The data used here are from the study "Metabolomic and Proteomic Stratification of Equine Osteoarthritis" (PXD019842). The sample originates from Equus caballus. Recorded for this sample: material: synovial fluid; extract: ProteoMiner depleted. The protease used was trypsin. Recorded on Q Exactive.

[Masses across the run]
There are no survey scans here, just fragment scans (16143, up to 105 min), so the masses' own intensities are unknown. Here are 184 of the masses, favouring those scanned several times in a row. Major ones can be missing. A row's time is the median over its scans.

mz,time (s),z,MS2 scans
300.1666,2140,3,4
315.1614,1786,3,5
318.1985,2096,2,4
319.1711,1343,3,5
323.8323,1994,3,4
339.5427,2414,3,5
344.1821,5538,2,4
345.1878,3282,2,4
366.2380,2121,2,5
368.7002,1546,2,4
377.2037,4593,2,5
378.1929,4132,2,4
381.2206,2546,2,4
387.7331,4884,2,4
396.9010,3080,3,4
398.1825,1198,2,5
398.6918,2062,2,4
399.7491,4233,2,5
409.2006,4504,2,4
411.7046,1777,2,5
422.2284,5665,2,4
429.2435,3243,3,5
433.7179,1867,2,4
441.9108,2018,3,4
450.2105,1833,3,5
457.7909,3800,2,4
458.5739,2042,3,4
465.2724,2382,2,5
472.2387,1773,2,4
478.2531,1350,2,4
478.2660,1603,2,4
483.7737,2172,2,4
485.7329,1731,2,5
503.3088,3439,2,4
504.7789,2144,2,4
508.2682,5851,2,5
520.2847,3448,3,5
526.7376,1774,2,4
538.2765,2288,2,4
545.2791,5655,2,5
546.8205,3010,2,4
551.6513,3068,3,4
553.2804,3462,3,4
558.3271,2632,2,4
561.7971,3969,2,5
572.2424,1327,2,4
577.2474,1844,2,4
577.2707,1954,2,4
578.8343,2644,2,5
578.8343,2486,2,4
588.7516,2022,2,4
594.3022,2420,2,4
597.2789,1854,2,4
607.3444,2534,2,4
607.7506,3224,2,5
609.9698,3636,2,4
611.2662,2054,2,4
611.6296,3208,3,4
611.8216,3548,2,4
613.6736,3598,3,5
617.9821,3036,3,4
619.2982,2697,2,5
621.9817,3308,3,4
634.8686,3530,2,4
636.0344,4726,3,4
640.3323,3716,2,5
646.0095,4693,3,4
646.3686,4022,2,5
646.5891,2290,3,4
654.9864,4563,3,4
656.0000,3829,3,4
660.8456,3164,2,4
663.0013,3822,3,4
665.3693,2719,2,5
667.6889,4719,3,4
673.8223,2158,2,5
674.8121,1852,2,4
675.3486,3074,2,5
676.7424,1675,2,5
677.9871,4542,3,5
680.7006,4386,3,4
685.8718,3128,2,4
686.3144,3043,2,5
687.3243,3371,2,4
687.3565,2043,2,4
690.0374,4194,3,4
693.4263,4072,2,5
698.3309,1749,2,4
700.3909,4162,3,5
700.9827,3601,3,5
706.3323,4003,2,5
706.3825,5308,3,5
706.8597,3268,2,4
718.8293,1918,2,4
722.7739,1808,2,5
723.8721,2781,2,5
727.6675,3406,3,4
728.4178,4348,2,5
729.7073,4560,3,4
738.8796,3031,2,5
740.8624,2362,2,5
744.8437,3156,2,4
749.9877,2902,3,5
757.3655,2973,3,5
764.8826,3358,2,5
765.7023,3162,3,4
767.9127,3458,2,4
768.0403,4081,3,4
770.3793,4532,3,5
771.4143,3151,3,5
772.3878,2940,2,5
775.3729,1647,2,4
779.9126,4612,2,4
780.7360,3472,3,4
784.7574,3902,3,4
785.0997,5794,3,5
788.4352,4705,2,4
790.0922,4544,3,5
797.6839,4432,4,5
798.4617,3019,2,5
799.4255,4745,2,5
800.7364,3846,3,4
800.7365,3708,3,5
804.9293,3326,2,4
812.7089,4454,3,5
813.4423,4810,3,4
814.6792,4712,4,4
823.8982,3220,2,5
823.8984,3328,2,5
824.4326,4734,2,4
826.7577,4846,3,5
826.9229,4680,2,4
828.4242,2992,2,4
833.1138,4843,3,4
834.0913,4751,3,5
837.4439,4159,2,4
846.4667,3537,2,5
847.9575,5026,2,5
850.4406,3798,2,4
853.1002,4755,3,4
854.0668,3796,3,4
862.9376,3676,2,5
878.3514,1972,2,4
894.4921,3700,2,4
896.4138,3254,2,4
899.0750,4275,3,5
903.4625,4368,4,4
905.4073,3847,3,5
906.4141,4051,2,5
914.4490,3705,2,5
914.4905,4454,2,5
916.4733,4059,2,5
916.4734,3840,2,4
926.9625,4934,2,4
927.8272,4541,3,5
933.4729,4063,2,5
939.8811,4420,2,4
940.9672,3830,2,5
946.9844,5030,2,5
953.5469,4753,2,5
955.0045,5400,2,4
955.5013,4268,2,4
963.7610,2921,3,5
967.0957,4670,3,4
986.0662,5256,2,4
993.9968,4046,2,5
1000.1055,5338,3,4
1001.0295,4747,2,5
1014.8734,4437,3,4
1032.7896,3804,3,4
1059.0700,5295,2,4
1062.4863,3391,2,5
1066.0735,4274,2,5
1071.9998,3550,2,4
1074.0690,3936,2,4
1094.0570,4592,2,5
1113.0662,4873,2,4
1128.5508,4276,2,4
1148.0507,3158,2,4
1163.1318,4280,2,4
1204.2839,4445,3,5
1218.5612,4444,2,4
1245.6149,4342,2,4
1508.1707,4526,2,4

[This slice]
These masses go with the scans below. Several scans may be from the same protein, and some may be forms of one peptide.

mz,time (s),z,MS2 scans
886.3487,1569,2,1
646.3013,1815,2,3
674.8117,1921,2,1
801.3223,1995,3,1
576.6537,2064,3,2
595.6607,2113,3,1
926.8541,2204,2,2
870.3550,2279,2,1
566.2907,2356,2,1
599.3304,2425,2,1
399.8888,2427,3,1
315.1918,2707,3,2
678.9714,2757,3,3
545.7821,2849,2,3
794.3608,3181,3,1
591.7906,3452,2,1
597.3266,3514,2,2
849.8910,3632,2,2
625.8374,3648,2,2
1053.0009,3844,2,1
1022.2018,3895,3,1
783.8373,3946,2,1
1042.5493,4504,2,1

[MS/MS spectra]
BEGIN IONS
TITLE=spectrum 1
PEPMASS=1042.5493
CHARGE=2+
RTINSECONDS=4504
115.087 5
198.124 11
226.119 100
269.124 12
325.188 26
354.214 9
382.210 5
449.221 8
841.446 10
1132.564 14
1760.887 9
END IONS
First choice: PQVPNGIFVSGFGPLYTYK, probability 60%
Interpreted peaks:
841.446,y7
1132.564,y10
226.119,b2
325.188,b3
198.124,a2
269.124,internal PNG
382.210,internal PNGI

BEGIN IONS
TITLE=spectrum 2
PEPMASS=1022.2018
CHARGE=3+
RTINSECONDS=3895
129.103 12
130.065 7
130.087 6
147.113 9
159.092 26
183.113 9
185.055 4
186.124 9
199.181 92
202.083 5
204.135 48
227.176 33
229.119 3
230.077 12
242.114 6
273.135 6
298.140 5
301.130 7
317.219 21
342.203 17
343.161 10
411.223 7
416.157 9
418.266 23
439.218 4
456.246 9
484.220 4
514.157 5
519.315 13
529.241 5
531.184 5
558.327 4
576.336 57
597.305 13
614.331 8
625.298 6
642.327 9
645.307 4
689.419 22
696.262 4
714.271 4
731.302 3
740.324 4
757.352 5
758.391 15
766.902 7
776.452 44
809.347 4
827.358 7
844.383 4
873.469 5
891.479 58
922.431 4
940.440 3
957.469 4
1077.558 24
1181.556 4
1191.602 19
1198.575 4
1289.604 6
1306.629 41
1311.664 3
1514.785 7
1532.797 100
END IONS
First choice: DLINSTDYLINVSTSVRNSTHFLAPASK at M+1, probability 30%; or KKPTPEPPVIDEAGSGLDNGDFMLIPTPK at M+1, probability 15%
More than one sequence is compatible with the scan.
Interpreted peaks (top candidate):
147.113,y1
229.119,b2
342.203,b3
456.246,b4
129.103,y1-H2O
130.087,y1-NH3
439.218,b4-NH3

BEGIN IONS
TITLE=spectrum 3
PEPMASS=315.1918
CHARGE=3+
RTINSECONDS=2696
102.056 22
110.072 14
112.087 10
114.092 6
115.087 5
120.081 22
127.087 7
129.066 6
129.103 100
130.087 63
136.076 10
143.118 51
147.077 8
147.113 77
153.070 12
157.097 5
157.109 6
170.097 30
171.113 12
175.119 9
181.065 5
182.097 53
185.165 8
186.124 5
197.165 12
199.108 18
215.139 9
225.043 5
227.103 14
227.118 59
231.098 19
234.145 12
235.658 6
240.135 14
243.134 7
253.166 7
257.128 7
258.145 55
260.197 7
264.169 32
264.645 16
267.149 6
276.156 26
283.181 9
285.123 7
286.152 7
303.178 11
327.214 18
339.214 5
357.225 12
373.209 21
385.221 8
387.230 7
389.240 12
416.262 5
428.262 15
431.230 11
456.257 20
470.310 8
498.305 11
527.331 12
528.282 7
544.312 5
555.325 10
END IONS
First choice: GLREVIEK, probability 90%
Interpreted peaks:
147.113,y1
276.156,y2
389.240,y3
387.230,y6++
171.113,b2
327.214,b3
456.257,b4
555.325,b5
129.103,y1-H2O
130.087,y1-NH3
258.145,y2-H2O
143.118,a2
428.262,a4
527.331,a5
385.221,internal REV
498.305,internal LREV
102.056,imm(E)
112.087,imm(R-NH3)

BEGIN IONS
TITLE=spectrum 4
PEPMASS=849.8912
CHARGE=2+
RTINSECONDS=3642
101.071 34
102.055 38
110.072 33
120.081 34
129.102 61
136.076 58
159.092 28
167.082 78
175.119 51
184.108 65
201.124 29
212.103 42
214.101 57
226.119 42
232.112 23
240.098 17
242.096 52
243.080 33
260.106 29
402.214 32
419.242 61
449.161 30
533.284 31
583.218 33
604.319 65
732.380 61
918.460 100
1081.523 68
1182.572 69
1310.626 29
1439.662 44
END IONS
First choice: QMEQTYWQANPFR, probability 99%
Interpreted peaks:
175.119,y1
419.242,y3
533.284,y4
604.319,y5
732.380,y6
918.460,y7
1081.523,y8
1182.572,y9
1310.626,y10
1439.662,y11
260.106,b2
402.214,y3-NH3
242.096,b2-H2O
243.080,b2-NH3
101.071,a1
232.112,a2
184.108,internal NP-CO
212.103,internal NP
102.055,imm(E)
120.081,imm(F)
136.076,imm(Y)
159.092,imm(W)

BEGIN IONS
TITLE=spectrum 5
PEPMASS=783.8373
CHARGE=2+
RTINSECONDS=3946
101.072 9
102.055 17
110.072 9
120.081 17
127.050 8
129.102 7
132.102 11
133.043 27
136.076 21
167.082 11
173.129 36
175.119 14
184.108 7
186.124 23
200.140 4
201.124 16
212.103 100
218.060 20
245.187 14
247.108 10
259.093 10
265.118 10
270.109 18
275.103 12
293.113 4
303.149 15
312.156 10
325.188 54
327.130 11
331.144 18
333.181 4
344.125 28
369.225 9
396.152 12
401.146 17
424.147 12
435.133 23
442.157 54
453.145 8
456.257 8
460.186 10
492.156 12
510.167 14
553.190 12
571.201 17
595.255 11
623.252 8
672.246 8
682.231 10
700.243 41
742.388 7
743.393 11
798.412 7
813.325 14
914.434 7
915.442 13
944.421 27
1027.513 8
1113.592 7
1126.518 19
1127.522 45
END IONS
First choice: EYC(cam)GIPGDGDEELL, probability 90%
Interpreted peaks:
132.102,y1
245.187,y2
944.421,y9
293.113,b2
453.145,b3
510.167,b4
623.252,b5
275.103,b2-H2O
435.133,b3-H2O
492.156,b4-H2O
102.055,a1
265.118,a2
595.255,a5
133.043,imm(C(cam))
136.076,imm(Y)

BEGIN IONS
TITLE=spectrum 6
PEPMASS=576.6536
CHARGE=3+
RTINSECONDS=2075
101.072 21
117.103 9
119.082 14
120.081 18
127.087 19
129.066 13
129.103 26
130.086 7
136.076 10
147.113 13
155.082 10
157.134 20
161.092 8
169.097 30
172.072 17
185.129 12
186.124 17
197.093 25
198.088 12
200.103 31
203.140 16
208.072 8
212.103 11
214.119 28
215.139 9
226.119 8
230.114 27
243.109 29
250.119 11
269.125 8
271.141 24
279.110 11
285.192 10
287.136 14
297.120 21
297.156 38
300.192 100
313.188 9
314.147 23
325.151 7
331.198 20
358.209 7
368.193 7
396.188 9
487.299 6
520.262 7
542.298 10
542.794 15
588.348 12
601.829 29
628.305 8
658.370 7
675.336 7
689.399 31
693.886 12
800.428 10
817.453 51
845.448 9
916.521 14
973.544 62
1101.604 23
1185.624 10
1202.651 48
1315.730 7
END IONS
First choice: VNGAAITQGVQTTRPSK, probability 99%
Interpreted peaks:
147.113,y1
331.198,y3
487.299,y4
588.348,y5
689.399,y6
817.453,y7
916.521,y8
973.544,y9
1101.604,y10
1202.651,y11
601.829,y11++
1315.730,y12
658.370,y12++
693.886,y13++
214.119,b2
271.141,b3
129.103,y1-H2O
130.086,y1-NH3
313.188,y3-H2O
800.428,y7-NH3
542.298,y10-H2O++
542.794,y10-NH3++
1185.624,y11-NH3
197.093,b2-NH3
325.151,b4-NH3
396.188,b5-NH3
186.124,a2
129.066,internal GA
157.134,internal AI-CO
172.072,internal NG
185.129,internal AI
200.103,internal GAA
212.103,internal TQ-H2O
215.139,internal IT
230.114,internal TQ
243.109,internal NGA
269.125,internal TQG-H2O
287.136,internal TQG
314.147,internal NGAA
101.072,imm(Q)

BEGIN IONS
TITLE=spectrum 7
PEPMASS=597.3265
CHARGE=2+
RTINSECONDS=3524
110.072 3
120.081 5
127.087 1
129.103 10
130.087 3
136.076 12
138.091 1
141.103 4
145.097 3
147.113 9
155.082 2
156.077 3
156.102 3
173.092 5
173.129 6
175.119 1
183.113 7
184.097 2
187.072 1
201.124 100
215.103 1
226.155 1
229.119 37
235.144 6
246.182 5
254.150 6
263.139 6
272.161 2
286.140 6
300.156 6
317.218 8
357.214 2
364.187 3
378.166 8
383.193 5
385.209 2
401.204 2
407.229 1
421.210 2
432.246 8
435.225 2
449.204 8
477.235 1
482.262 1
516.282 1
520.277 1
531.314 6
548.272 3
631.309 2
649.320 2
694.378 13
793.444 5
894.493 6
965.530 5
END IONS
First choice: DLATVYVDAVK, probability 99%
Interpreted peaks:
147.113,y1
246.182,y2
317.218,y3
432.246,y4
531.314,y5
694.378,y6
793.444,y7
894.493,y8
965.530,y9
229.119,b2
300.156,b3
401.204,b4
129.103,y1-H2O
130.087,y1-NH3
383.193,b4-H2O
482.262,b5-H2O
201.124,a2
272.161,a3
145.097,internal AT-CO
155.082,internal AT-H2O
173.092,internal AT
187.072,internal DA
215.103,internal VD
235.144,internal VY-CO
263.139,internal VY
286.140,internal VDA
364.187,internal TVY
378.166,internal YVD
385.209,internal VDAV
435.225,internal ATVY
449.204,internal YVDA
477.235,internal VYVD
136.076,imm(Y)

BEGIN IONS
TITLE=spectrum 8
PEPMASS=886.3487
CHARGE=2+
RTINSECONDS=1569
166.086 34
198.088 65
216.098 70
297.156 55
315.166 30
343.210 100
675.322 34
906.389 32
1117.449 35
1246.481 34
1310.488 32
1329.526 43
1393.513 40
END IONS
First choice: NTVM(ox)EC(cam)DAC(cam)GM(ox)QPAR, probability 90%
Interpreted peaks:
343.210,y3
675.322,y6
906.389,y8
1310.488,y11
216.098,b2
315.166,b3
1117.449,y10-CH4SO
198.088,b2-H2O
297.156,b3-H2O

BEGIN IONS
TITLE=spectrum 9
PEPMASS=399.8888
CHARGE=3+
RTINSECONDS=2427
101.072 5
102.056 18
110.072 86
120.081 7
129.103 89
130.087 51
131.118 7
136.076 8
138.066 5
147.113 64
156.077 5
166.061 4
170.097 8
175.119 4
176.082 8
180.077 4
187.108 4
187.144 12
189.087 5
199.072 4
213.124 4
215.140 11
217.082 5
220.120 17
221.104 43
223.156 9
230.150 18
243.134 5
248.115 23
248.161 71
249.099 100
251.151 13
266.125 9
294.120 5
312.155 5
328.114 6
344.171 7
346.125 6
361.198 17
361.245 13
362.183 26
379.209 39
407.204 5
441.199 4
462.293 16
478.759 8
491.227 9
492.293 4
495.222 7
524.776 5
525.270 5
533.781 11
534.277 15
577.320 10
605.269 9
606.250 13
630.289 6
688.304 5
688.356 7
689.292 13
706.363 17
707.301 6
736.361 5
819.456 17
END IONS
First choice: LQHLEDTLTK, probability 99%
Interpreted peaks:
147.113,y1
248.161,y2
361.245,y3
462.293,y4
577.320,y5
706.363,y6
478.759,y8++
379.209,b3
492.293,b4
736.361,b6
129.103,y1-H2O
130.087,y1-NH3
230.150,y2-H2O
688.356,y6-H2O
533.781,y9-H2O++
534.277,y9-NH3++
361.198,b3-H2O
362.183,b3-NH3
187.144,internal TL-CO
189.087,internal DT-CO
199.072,internal DT-H2O
215.140,internal TL
217.082,internal DT
223.156,internal HL-CO
243.134,internal LE
251.151,internal HL
266.125,internal QH
328.114,internal EDT-H2O
346.125,internal EDT
495.222,internal HLED
101.072,imm(Q)
102.056,imm(E)
110.072,imm(H)

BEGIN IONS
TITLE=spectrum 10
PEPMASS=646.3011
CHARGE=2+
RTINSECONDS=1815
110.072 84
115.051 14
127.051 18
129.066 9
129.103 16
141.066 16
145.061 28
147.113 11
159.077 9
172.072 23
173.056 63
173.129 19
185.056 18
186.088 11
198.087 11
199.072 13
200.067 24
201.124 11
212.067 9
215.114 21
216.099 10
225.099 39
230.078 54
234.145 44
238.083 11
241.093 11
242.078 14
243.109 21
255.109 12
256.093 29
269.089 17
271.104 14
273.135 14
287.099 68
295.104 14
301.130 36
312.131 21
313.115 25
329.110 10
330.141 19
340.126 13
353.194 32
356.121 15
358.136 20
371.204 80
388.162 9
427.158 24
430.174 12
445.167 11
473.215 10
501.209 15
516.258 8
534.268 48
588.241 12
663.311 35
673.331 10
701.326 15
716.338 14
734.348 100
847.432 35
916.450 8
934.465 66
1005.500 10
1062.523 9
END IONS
First choice: DGGGASLAEYHSK, probability 99%
Interpreted peaks:
147.113,y1
234.145,y2
371.204,y3
534.268,y4
663.311,y5
734.348,y6
847.432,y7
934.465,y8
1005.500,y9
1062.523,y10
173.056,b2
230.078,b3
287.099,b4
358.136,b5
445.167,b6
129.103,y1-H2O
353.194,y3-H2O
516.258,y4-H2O
716.338,y6-H2O
916.450,y8-H2O
212.067,b3-H2O
269.089,b4-H2O
340.126,b5-H2O
427.158,b6-H2O
145.061,a2
330.141,a5
115.051,internal GG
129.066,internal GA
141.066,internal AS-H2O
159.077,internal AS
172.072,internal GGG
173.129,internal SL-CO
186.088,internal GGA
198.087,internal GAS-H2O
201.124,internal SL
216.099,internal GAS
225.099,internal HS
243.109,internal GGGA
273.135,internal YH-CO
301.130,internal YH
388.162,internal YHS
430.174,internal EYH
501.209,internal AEYH
110.072,imm(H)

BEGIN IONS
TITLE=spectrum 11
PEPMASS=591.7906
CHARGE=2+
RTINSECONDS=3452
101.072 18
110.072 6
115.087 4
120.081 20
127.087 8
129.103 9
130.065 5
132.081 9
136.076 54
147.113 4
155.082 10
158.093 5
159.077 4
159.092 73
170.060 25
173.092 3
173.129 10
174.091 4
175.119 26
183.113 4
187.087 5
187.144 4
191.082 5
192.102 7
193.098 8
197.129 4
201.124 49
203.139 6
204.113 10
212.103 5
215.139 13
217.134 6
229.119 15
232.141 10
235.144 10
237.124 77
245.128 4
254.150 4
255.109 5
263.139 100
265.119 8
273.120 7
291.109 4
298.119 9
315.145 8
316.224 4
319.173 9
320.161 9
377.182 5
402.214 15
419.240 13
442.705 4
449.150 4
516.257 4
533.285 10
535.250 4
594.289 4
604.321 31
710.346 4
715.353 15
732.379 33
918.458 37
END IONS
Compared with scan 4, this peptide measures about 516.20 Da lighter. The peaks in common include scan 4's y1, y3, y4, y5, y6 and y7.
First choice: TYWQANPFR, probability 99%
Interpreted peaks:
175.119,y1
419.240,y3
533.285,y4
604.321,y5
732.379,y6
918.458,y7
265.119,b2
158.093,y1-NH3
402.214,y3-NH3
516.257,y4-NH3
715.353,y6-NH3
237.124,a2
212.103,internal NP
217.134,internal PF-CO
245.128,internal PF
315.145,internal WQ
101.072,imm(Q)
120.081,imm(F)
136.076,imm(Y)
159.092,imm(W)

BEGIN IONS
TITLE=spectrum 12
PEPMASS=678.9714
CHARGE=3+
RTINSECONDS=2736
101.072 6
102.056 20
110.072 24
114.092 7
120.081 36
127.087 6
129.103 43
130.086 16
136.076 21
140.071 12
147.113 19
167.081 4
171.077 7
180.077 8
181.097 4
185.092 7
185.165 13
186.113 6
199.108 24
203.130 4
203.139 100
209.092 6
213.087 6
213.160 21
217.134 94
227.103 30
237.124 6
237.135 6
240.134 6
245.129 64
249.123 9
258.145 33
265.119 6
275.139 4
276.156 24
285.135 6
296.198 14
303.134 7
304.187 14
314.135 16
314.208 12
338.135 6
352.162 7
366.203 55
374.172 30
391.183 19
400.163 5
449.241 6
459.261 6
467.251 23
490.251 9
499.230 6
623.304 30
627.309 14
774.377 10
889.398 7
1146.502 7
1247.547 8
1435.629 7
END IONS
First choice: PFEPESTTEQDFHVDEK, probability 99%
Interpreted peaks:
147.113,y1
276.156,y2
391.183,y3
490.251,y4
627.309,y5
774.377,y6
1247.547,y10
1435.629,y12
245.129,b2
374.172,b3
889.398,b8
1146.502,b10
129.103,y1-H2O
130.086,y1-NH3
258.145,y2-H2O
217.134,a2
199.108,internal EP-CO
209.092,internal EP-H2O
227.103,internal EP
237.135,internal HV
285.135,internal FH
314.135,internal PES
352.162,internal HVD
400.163,internal DFH
499.230,internal DFHV
101.072,imm(Q)
102.056,imm(E)
110.072,imm(H)
120.081,imm(F)

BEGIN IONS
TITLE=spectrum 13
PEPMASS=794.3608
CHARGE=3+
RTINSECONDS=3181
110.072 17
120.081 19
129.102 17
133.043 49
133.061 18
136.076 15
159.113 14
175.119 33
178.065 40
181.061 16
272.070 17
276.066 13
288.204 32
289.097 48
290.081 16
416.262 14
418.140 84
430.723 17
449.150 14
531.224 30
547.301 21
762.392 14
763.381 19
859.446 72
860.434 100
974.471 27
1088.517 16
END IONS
First choice: C(cam)QEILSVDC(cam)STNN(deam)PSQMQLR, probability 55%; or C(cam)QEILSVDC(cam)STNNPSQ(deam)MQLR, probability 35%
The site of the modification is ambiguous.
Interpreted peaks (top candidate):
175.119,y1
288.204,y2
416.262,y3
547.301,y4
762.392,y6
859.446,y7
974.471,y8
1088.517,y9
289.097,b2
418.140,b3
531.224,b4
272.070,b2-NH3
133.043,a1
276.066,internal DC(cam)

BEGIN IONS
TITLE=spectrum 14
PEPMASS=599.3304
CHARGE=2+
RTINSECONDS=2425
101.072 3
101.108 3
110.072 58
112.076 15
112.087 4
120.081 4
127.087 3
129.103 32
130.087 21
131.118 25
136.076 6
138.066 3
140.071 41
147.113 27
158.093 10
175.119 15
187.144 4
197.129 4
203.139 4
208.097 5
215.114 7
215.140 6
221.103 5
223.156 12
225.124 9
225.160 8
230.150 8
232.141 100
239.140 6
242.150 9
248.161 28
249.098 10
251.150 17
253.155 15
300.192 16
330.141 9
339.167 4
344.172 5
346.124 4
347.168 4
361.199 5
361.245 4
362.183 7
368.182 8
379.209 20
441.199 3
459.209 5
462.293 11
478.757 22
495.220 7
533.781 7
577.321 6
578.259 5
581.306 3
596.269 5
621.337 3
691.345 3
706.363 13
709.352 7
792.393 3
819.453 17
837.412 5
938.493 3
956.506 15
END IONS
The same neutral mass as scan 9, in a different charge state and at about the same time. Shared peaks include scan 9's b3, y1, y2, y3, y4, y5, y6 and y8++.
First choice: LQHLEDTLTK, probability 99%
Interpreted peaks:
147.113,y1
248.161,y2
361.245,y3
462.293,y4
577.321,y5
706.363,y6
819.453,y7
956.506,y8
478.757,y8++
242.150,b2
379.209,b3
621.337,b5
837.412,b7
129.103,y1-H2O
130.087,y1-NH3
230.150,y2-H2O
938.493,y8-H2O
533.781,y9-H2O++
225.124,b2-NH3
361.199,b3-H2O
362.183,b3-NH3
346.124,internal EDT
459.209,internal LEDT
495.220,internal HLED
101.072,imm(Q)
101.108,imm(K)
110.072,imm(H)

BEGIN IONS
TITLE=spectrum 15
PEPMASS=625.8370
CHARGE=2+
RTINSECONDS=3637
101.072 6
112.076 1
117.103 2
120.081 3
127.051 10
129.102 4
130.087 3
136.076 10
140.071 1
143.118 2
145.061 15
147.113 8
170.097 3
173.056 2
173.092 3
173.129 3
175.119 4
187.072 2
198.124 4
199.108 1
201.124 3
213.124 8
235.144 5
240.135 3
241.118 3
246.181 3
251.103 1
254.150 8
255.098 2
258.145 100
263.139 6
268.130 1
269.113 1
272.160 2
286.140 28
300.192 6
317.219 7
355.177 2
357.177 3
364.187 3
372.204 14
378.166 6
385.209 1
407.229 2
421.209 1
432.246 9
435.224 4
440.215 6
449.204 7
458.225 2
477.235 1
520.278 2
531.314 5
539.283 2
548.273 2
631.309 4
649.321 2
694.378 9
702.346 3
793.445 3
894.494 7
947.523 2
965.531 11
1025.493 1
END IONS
Relative to scan 7, the neutral mass is about 57.02 Da heavier. Recurring here: that scan's y2, y3, y4, y5, y6, y7, y8 and y9. Shifted by that mass: that scan's b2 to 286.140, b3 to 357.177, b4 to 458.225.
First choice: (cam)-DLATVYVDAVK, probability 70%; or D(cam)LATVYVDAVK, probability 15%
The site of the modification is ambiguous.
Interpreted peaks (top candidate):
147.113,y1
246.181,y2
317.219,y3
432.246,y4
531.314,y5
694.378,y6
793.445,y7
894.494,y8
965.531,y9
173.056,b1
286.140,b2
357.177,b3
458.225,b4
129.102,y1-H2O
130.087,y1-NH3
300.192,y3-NH3
947.523,y9-H2O
268.130,b2-H2O
440.215,b4-H2O
539.283,b5-H2O
702.346,b6-H2O
145.061,a1
258.145,a2
173.092,internal AT
173.129,internal TV-CO
187.072,internal DA
201.124,internal TV
235.144,internal VY-CO
254.150,internal ATV-H2O
263.139,internal VY
272.160,internal ATV
364.187,internal TVY
378.166,internal YVD
385.209,internal VDAV
435.224,internal ATVY
449.204,internal YVDA
477.235,internal VYVD
136.076,imm(Y)

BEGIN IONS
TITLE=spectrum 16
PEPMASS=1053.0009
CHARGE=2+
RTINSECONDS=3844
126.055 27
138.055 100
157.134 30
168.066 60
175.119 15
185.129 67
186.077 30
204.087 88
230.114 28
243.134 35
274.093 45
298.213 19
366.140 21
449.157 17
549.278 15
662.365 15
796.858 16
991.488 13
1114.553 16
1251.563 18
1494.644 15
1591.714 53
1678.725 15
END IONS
First choice: AIIESPGGEMEEAELTSWR, probability 99%
Interpreted peaks:
175.119,y1
549.278,y4
662.365,y5
991.488,y8
1251.563,y10
1494.644,y13
1591.714,y14
1678.725,y15
185.129,b2
298.213,b3
157.134,a2

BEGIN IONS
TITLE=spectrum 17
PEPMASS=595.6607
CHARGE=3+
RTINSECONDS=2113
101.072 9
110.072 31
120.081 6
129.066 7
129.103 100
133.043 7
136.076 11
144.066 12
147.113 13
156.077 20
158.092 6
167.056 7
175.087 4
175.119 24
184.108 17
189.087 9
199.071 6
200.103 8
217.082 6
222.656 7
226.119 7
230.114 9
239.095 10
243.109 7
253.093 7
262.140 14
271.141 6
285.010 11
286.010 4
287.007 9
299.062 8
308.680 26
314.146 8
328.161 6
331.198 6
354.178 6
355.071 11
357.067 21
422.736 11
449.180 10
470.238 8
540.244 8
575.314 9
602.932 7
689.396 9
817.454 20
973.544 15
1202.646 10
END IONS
Against scan 6, the neutral mass is about 57.02 Da heavier. The peaks in common include that scan's y1, y3, y6, y7, y9 and y11. Moved by the same mass: scan 6's b2 to 271.141, b3 to 328.161.
First choice: (cam)-VNGAAITQGVQTTRPSK, probability 70%
Interpreted peaks:
147.113,y1
331.198,y3
689.396,y6
817.454,y7
973.544,y9
1202.646,y11
271.141,b2
328.161,b3
470.238,b5
129.103,a1
200.103,internal GAA
243.109,internal NGA
314.146,internal NGAA
101.072,imm(Q)

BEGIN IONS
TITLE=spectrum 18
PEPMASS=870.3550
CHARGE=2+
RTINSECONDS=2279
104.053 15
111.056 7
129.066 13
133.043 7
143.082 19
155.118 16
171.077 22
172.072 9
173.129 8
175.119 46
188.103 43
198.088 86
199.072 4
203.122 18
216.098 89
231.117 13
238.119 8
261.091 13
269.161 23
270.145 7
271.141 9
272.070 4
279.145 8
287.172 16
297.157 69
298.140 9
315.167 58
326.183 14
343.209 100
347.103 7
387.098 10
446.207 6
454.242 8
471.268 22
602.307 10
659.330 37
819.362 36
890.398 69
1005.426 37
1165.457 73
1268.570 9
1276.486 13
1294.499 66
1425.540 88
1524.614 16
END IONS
Compared with scan 8, this peptide measures about 31.99 Da lighter. Recurring here: that scan's b2, b3 and y3.
First choice: NTVMEC(cam)DAC(cam)GMQPAR, probability 99%
Interpreted peaks:
175.119,y1
343.209,y3
471.268,y4
602.307,y5
659.330,y6
819.362,y7
890.398,y8
1005.426,y9
1165.457,y10
1294.499,y11
1425.540,y12
1524.614,y13
216.098,b2
315.167,b3
446.207,b4
326.183,y3-NH3
454.242,y4-NH3
1276.486,y11-H2O
198.088,b2-H2O
199.072,b2-NH3
297.157,b3-H2O
298.140,b3-NH3
188.103,a2
287.172,a3
203.122,internal VM-CO
231.117,internal VM
261.091,internal ME
347.103,internal C(cam)DA
104.053,imm(M)
133.043,imm(C(cam))

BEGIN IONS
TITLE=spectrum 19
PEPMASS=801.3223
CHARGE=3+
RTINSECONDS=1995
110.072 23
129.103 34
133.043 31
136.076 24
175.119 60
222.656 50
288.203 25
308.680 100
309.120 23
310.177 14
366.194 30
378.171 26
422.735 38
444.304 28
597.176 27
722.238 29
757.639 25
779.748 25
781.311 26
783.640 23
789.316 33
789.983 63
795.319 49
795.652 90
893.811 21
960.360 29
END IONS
First choice: DTDQDGRGDAC(cam)DDDIDGDRIR with a sodium ion in place of a proton (+21.982 Da) (unlocalised), probability 40%
Interpreted peaks:
175.119,y1
288.203,y2
444.304,y3
222.656,y3++
308.680,y5++
366.194,y6++
422.735,y7++
960.360,b9
722.238,b13++
779.748,b14++
893.811,b16++
795.319,prec-H2O+++
795.652,prec-NH3+++
133.043,imm(C(cam))

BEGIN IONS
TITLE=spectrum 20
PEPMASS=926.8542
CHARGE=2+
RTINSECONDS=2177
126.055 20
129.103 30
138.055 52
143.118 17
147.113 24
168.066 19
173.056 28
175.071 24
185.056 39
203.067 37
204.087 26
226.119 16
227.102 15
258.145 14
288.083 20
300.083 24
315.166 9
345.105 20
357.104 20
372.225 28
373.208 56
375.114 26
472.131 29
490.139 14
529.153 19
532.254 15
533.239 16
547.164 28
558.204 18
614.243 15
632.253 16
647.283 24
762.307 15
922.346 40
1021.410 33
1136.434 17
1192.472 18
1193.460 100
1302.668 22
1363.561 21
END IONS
First choice: DSDGDGIGDVC(cam)DNC(cam)PQ(deam)K, probability 70%; or DSDGDGIGDVC(cam)DN(deam)C(cam)PQK, probability 25%
The site of the modification is ambiguous.
Interpreted peaks (top candidate):
147.113,y1
373.208,y3
533.239,y4
647.283,y5
762.307,y6
922.346,y7
1021.410,y8
1136.434,y9
1193.460,y10
1363.561,y12
203.067,b2
375.114,b4
490.139,b5
547.164,b6
129.103,y1-H2O
258.145,y2-H2O
185.056,b2-H2O
300.083,b3-H2O
357.104,b4-H2O
472.131,b5-H2O
529.153,b6-H2O
175.071,a2
173.056,internal DG
227.102,internal PQ(deam)
288.083,internal DGD
345.105,internal DGDG

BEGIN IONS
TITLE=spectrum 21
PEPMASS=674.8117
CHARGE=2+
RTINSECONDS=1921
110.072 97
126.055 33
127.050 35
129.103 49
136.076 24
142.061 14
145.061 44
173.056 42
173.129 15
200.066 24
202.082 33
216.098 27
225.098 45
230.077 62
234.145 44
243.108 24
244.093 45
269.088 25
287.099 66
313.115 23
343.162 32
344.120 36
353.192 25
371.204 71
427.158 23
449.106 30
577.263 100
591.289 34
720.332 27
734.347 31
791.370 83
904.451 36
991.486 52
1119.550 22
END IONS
First choice: DGGGASLAE(cam)YHSK, probability 30%; or DGGGASLAEYH(cam)SK, probability 20%
The site of the modification is ambiguous.
Interpreted peaks (top candidate):
234.145,y2
371.204,y3
720.332,y5
791.370,y6
904.451,y7
991.486,y8
1119.550,y10
173.056,b2
230.077,b3
287.099,b4
129.103,y1-H2O
353.192,y3-H2O
269.088,b4-H2O
427.158,b6-H2O
145.061,a2
202.082,a3
216.098,internal GAS
225.098,internal HS
243.108,internal GGGA
110.072,imm(H)
136.076,imm(Y)

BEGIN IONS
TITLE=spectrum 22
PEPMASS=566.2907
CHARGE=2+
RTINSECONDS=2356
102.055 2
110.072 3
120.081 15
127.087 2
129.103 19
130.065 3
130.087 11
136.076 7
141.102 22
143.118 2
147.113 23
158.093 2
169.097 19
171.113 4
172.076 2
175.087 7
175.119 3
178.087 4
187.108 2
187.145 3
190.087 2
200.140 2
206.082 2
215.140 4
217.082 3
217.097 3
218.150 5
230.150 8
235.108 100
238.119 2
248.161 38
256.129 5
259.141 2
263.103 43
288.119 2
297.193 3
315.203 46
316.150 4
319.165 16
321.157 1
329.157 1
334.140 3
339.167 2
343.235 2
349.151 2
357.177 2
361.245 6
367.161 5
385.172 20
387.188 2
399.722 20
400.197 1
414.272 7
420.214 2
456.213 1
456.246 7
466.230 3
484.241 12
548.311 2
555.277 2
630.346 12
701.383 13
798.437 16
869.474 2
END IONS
First choice: DFAPASEVPAK, probability 99%
Interpreted peaks:
147.113,y1
218.150,y2
315.203,y3
414.272,y4
630.346,y6
701.383,y7
798.437,y8
399.722,y8++
869.474,y9
263.103,b2
334.140,b3
129.103,y1-H2O
130.087,y1-NH3
200.140,y2-H2O
297.193,y3-H2O
235.108,a2
141.102,internal AP-CO
169.097,internal AP
217.082,internal SE
238.119,internal PAS-H2O
256.129,internal PAS
288.119,internal ASE
316.150,internal SEV
385.172,internal PASE
387.188,internal ASEV
484.241,internal PASEV
102.055,imm(E)
120.081,imm(F)

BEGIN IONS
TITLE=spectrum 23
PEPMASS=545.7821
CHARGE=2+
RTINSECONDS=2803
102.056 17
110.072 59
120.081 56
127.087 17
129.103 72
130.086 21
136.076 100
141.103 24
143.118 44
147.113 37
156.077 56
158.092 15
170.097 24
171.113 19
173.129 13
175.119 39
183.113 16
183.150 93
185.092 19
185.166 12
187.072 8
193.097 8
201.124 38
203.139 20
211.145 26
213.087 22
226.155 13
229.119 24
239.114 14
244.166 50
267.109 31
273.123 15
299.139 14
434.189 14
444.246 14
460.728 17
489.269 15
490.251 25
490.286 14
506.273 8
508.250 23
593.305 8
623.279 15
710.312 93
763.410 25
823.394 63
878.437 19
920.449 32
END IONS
First choice: VAPLSDE(cam)FR, probability 70%
Interpreted peaks:
175.119,y1
508.250,y3
623.279,y4
710.312,y5
823.394,y6
920.449,y7
460.728,y7++
171.113,b2
158.092,y1-NH3
143.118,a2
120.081,imm(F)

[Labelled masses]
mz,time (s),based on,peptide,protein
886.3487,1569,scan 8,NTVM(ox)EC(cam)DAC(cam)GM(ox)QPAR,COMP
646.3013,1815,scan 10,DGGGASLAEYHSK,APOA1
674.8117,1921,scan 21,DGGGASLAE(cam)YHSK (only a guess),"APOA1, if the peptide is right"
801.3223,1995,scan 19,"DTDQDGRGDAC(cam)DDDIDGDRIR and a sodium ion in place of a proton (+21.982 Da), position not fixed by the fragments (only a guess)","COMP, if the peptide is right"
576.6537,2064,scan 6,VNGAAITQGVQTTRPSK,a variant or close relative of IGL
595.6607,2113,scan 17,(cam)-VNGAAITQGVQTTRPSK (uncertain),"a variant or close relative of IGL, if the peptide is right"
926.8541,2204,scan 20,DSDGDGIGDVC(cam)DNC(cam)PQ(deam)K (site uncertain),COMP
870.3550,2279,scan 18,NTVMEC(cam)DAC(cam)GMQPAR,COMP
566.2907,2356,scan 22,DFAPASEVPAK,Uncharacterized protein (A0A9L0SX36)
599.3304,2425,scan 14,LQHLEDTLTK,SERPINA1
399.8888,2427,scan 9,LQHLEDTLTK,SERPINA1
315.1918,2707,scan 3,GLREVIEK,PLTP
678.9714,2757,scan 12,PFEPESTTEQDFHVDEK,SERPINA1
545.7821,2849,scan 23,VAPLSDE(cam)FR (uncertain),"APOA1, if the peptide is right"
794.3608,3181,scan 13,C(cam)QEILSVDC(cam)STNN(deam)PSQMQLR (site uncertain),CLU
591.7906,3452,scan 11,TYWQANPFR,COMP
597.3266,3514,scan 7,DLATVYVDAVK,APOA1
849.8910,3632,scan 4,QMEQTYWQANPFR,COMP
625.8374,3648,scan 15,(cam)-DLATVYVDAVK (site uncertain),APOA1
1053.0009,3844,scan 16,AIIESPGGEMEEAELTSWR,C4a anaphylatoxin (A0A9L0R7H5)
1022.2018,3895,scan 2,DLINSTDYLINVSTSVRNSTHFLAPASK at M+1 (only a guess),-
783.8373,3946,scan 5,EYC(cam)GIPGDGDEELL,AMBP
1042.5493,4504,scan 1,PQVPNGIFVSGFGPLYTYK (uncertain),"C4BPA, if the peptide is right"

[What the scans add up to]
- Scans 4, 8, 11, 18 and 20: 4 peptides of Cartilage oligomeric matrix protein (COMP, F6U3D3). These scans cover residues 69-83, 401-417 and 620-632 of its 761 residues. Scan 19 may belong here too.
- Scans 7, 10 and 15: 2 peptides of Apolipoprotein A-I (APOA1, A0A9L0RR06). These scans cover residues 36-46 and 191-203 of its 251 residues. Scan 21 may belong here too.
- Scans 9, 12 and 14: 2 peptides of Serpin family A member 1 (SERPINA1, A0A5F5PRE7). These scans cover residues 224-240 and 287-296 of its 462 residues.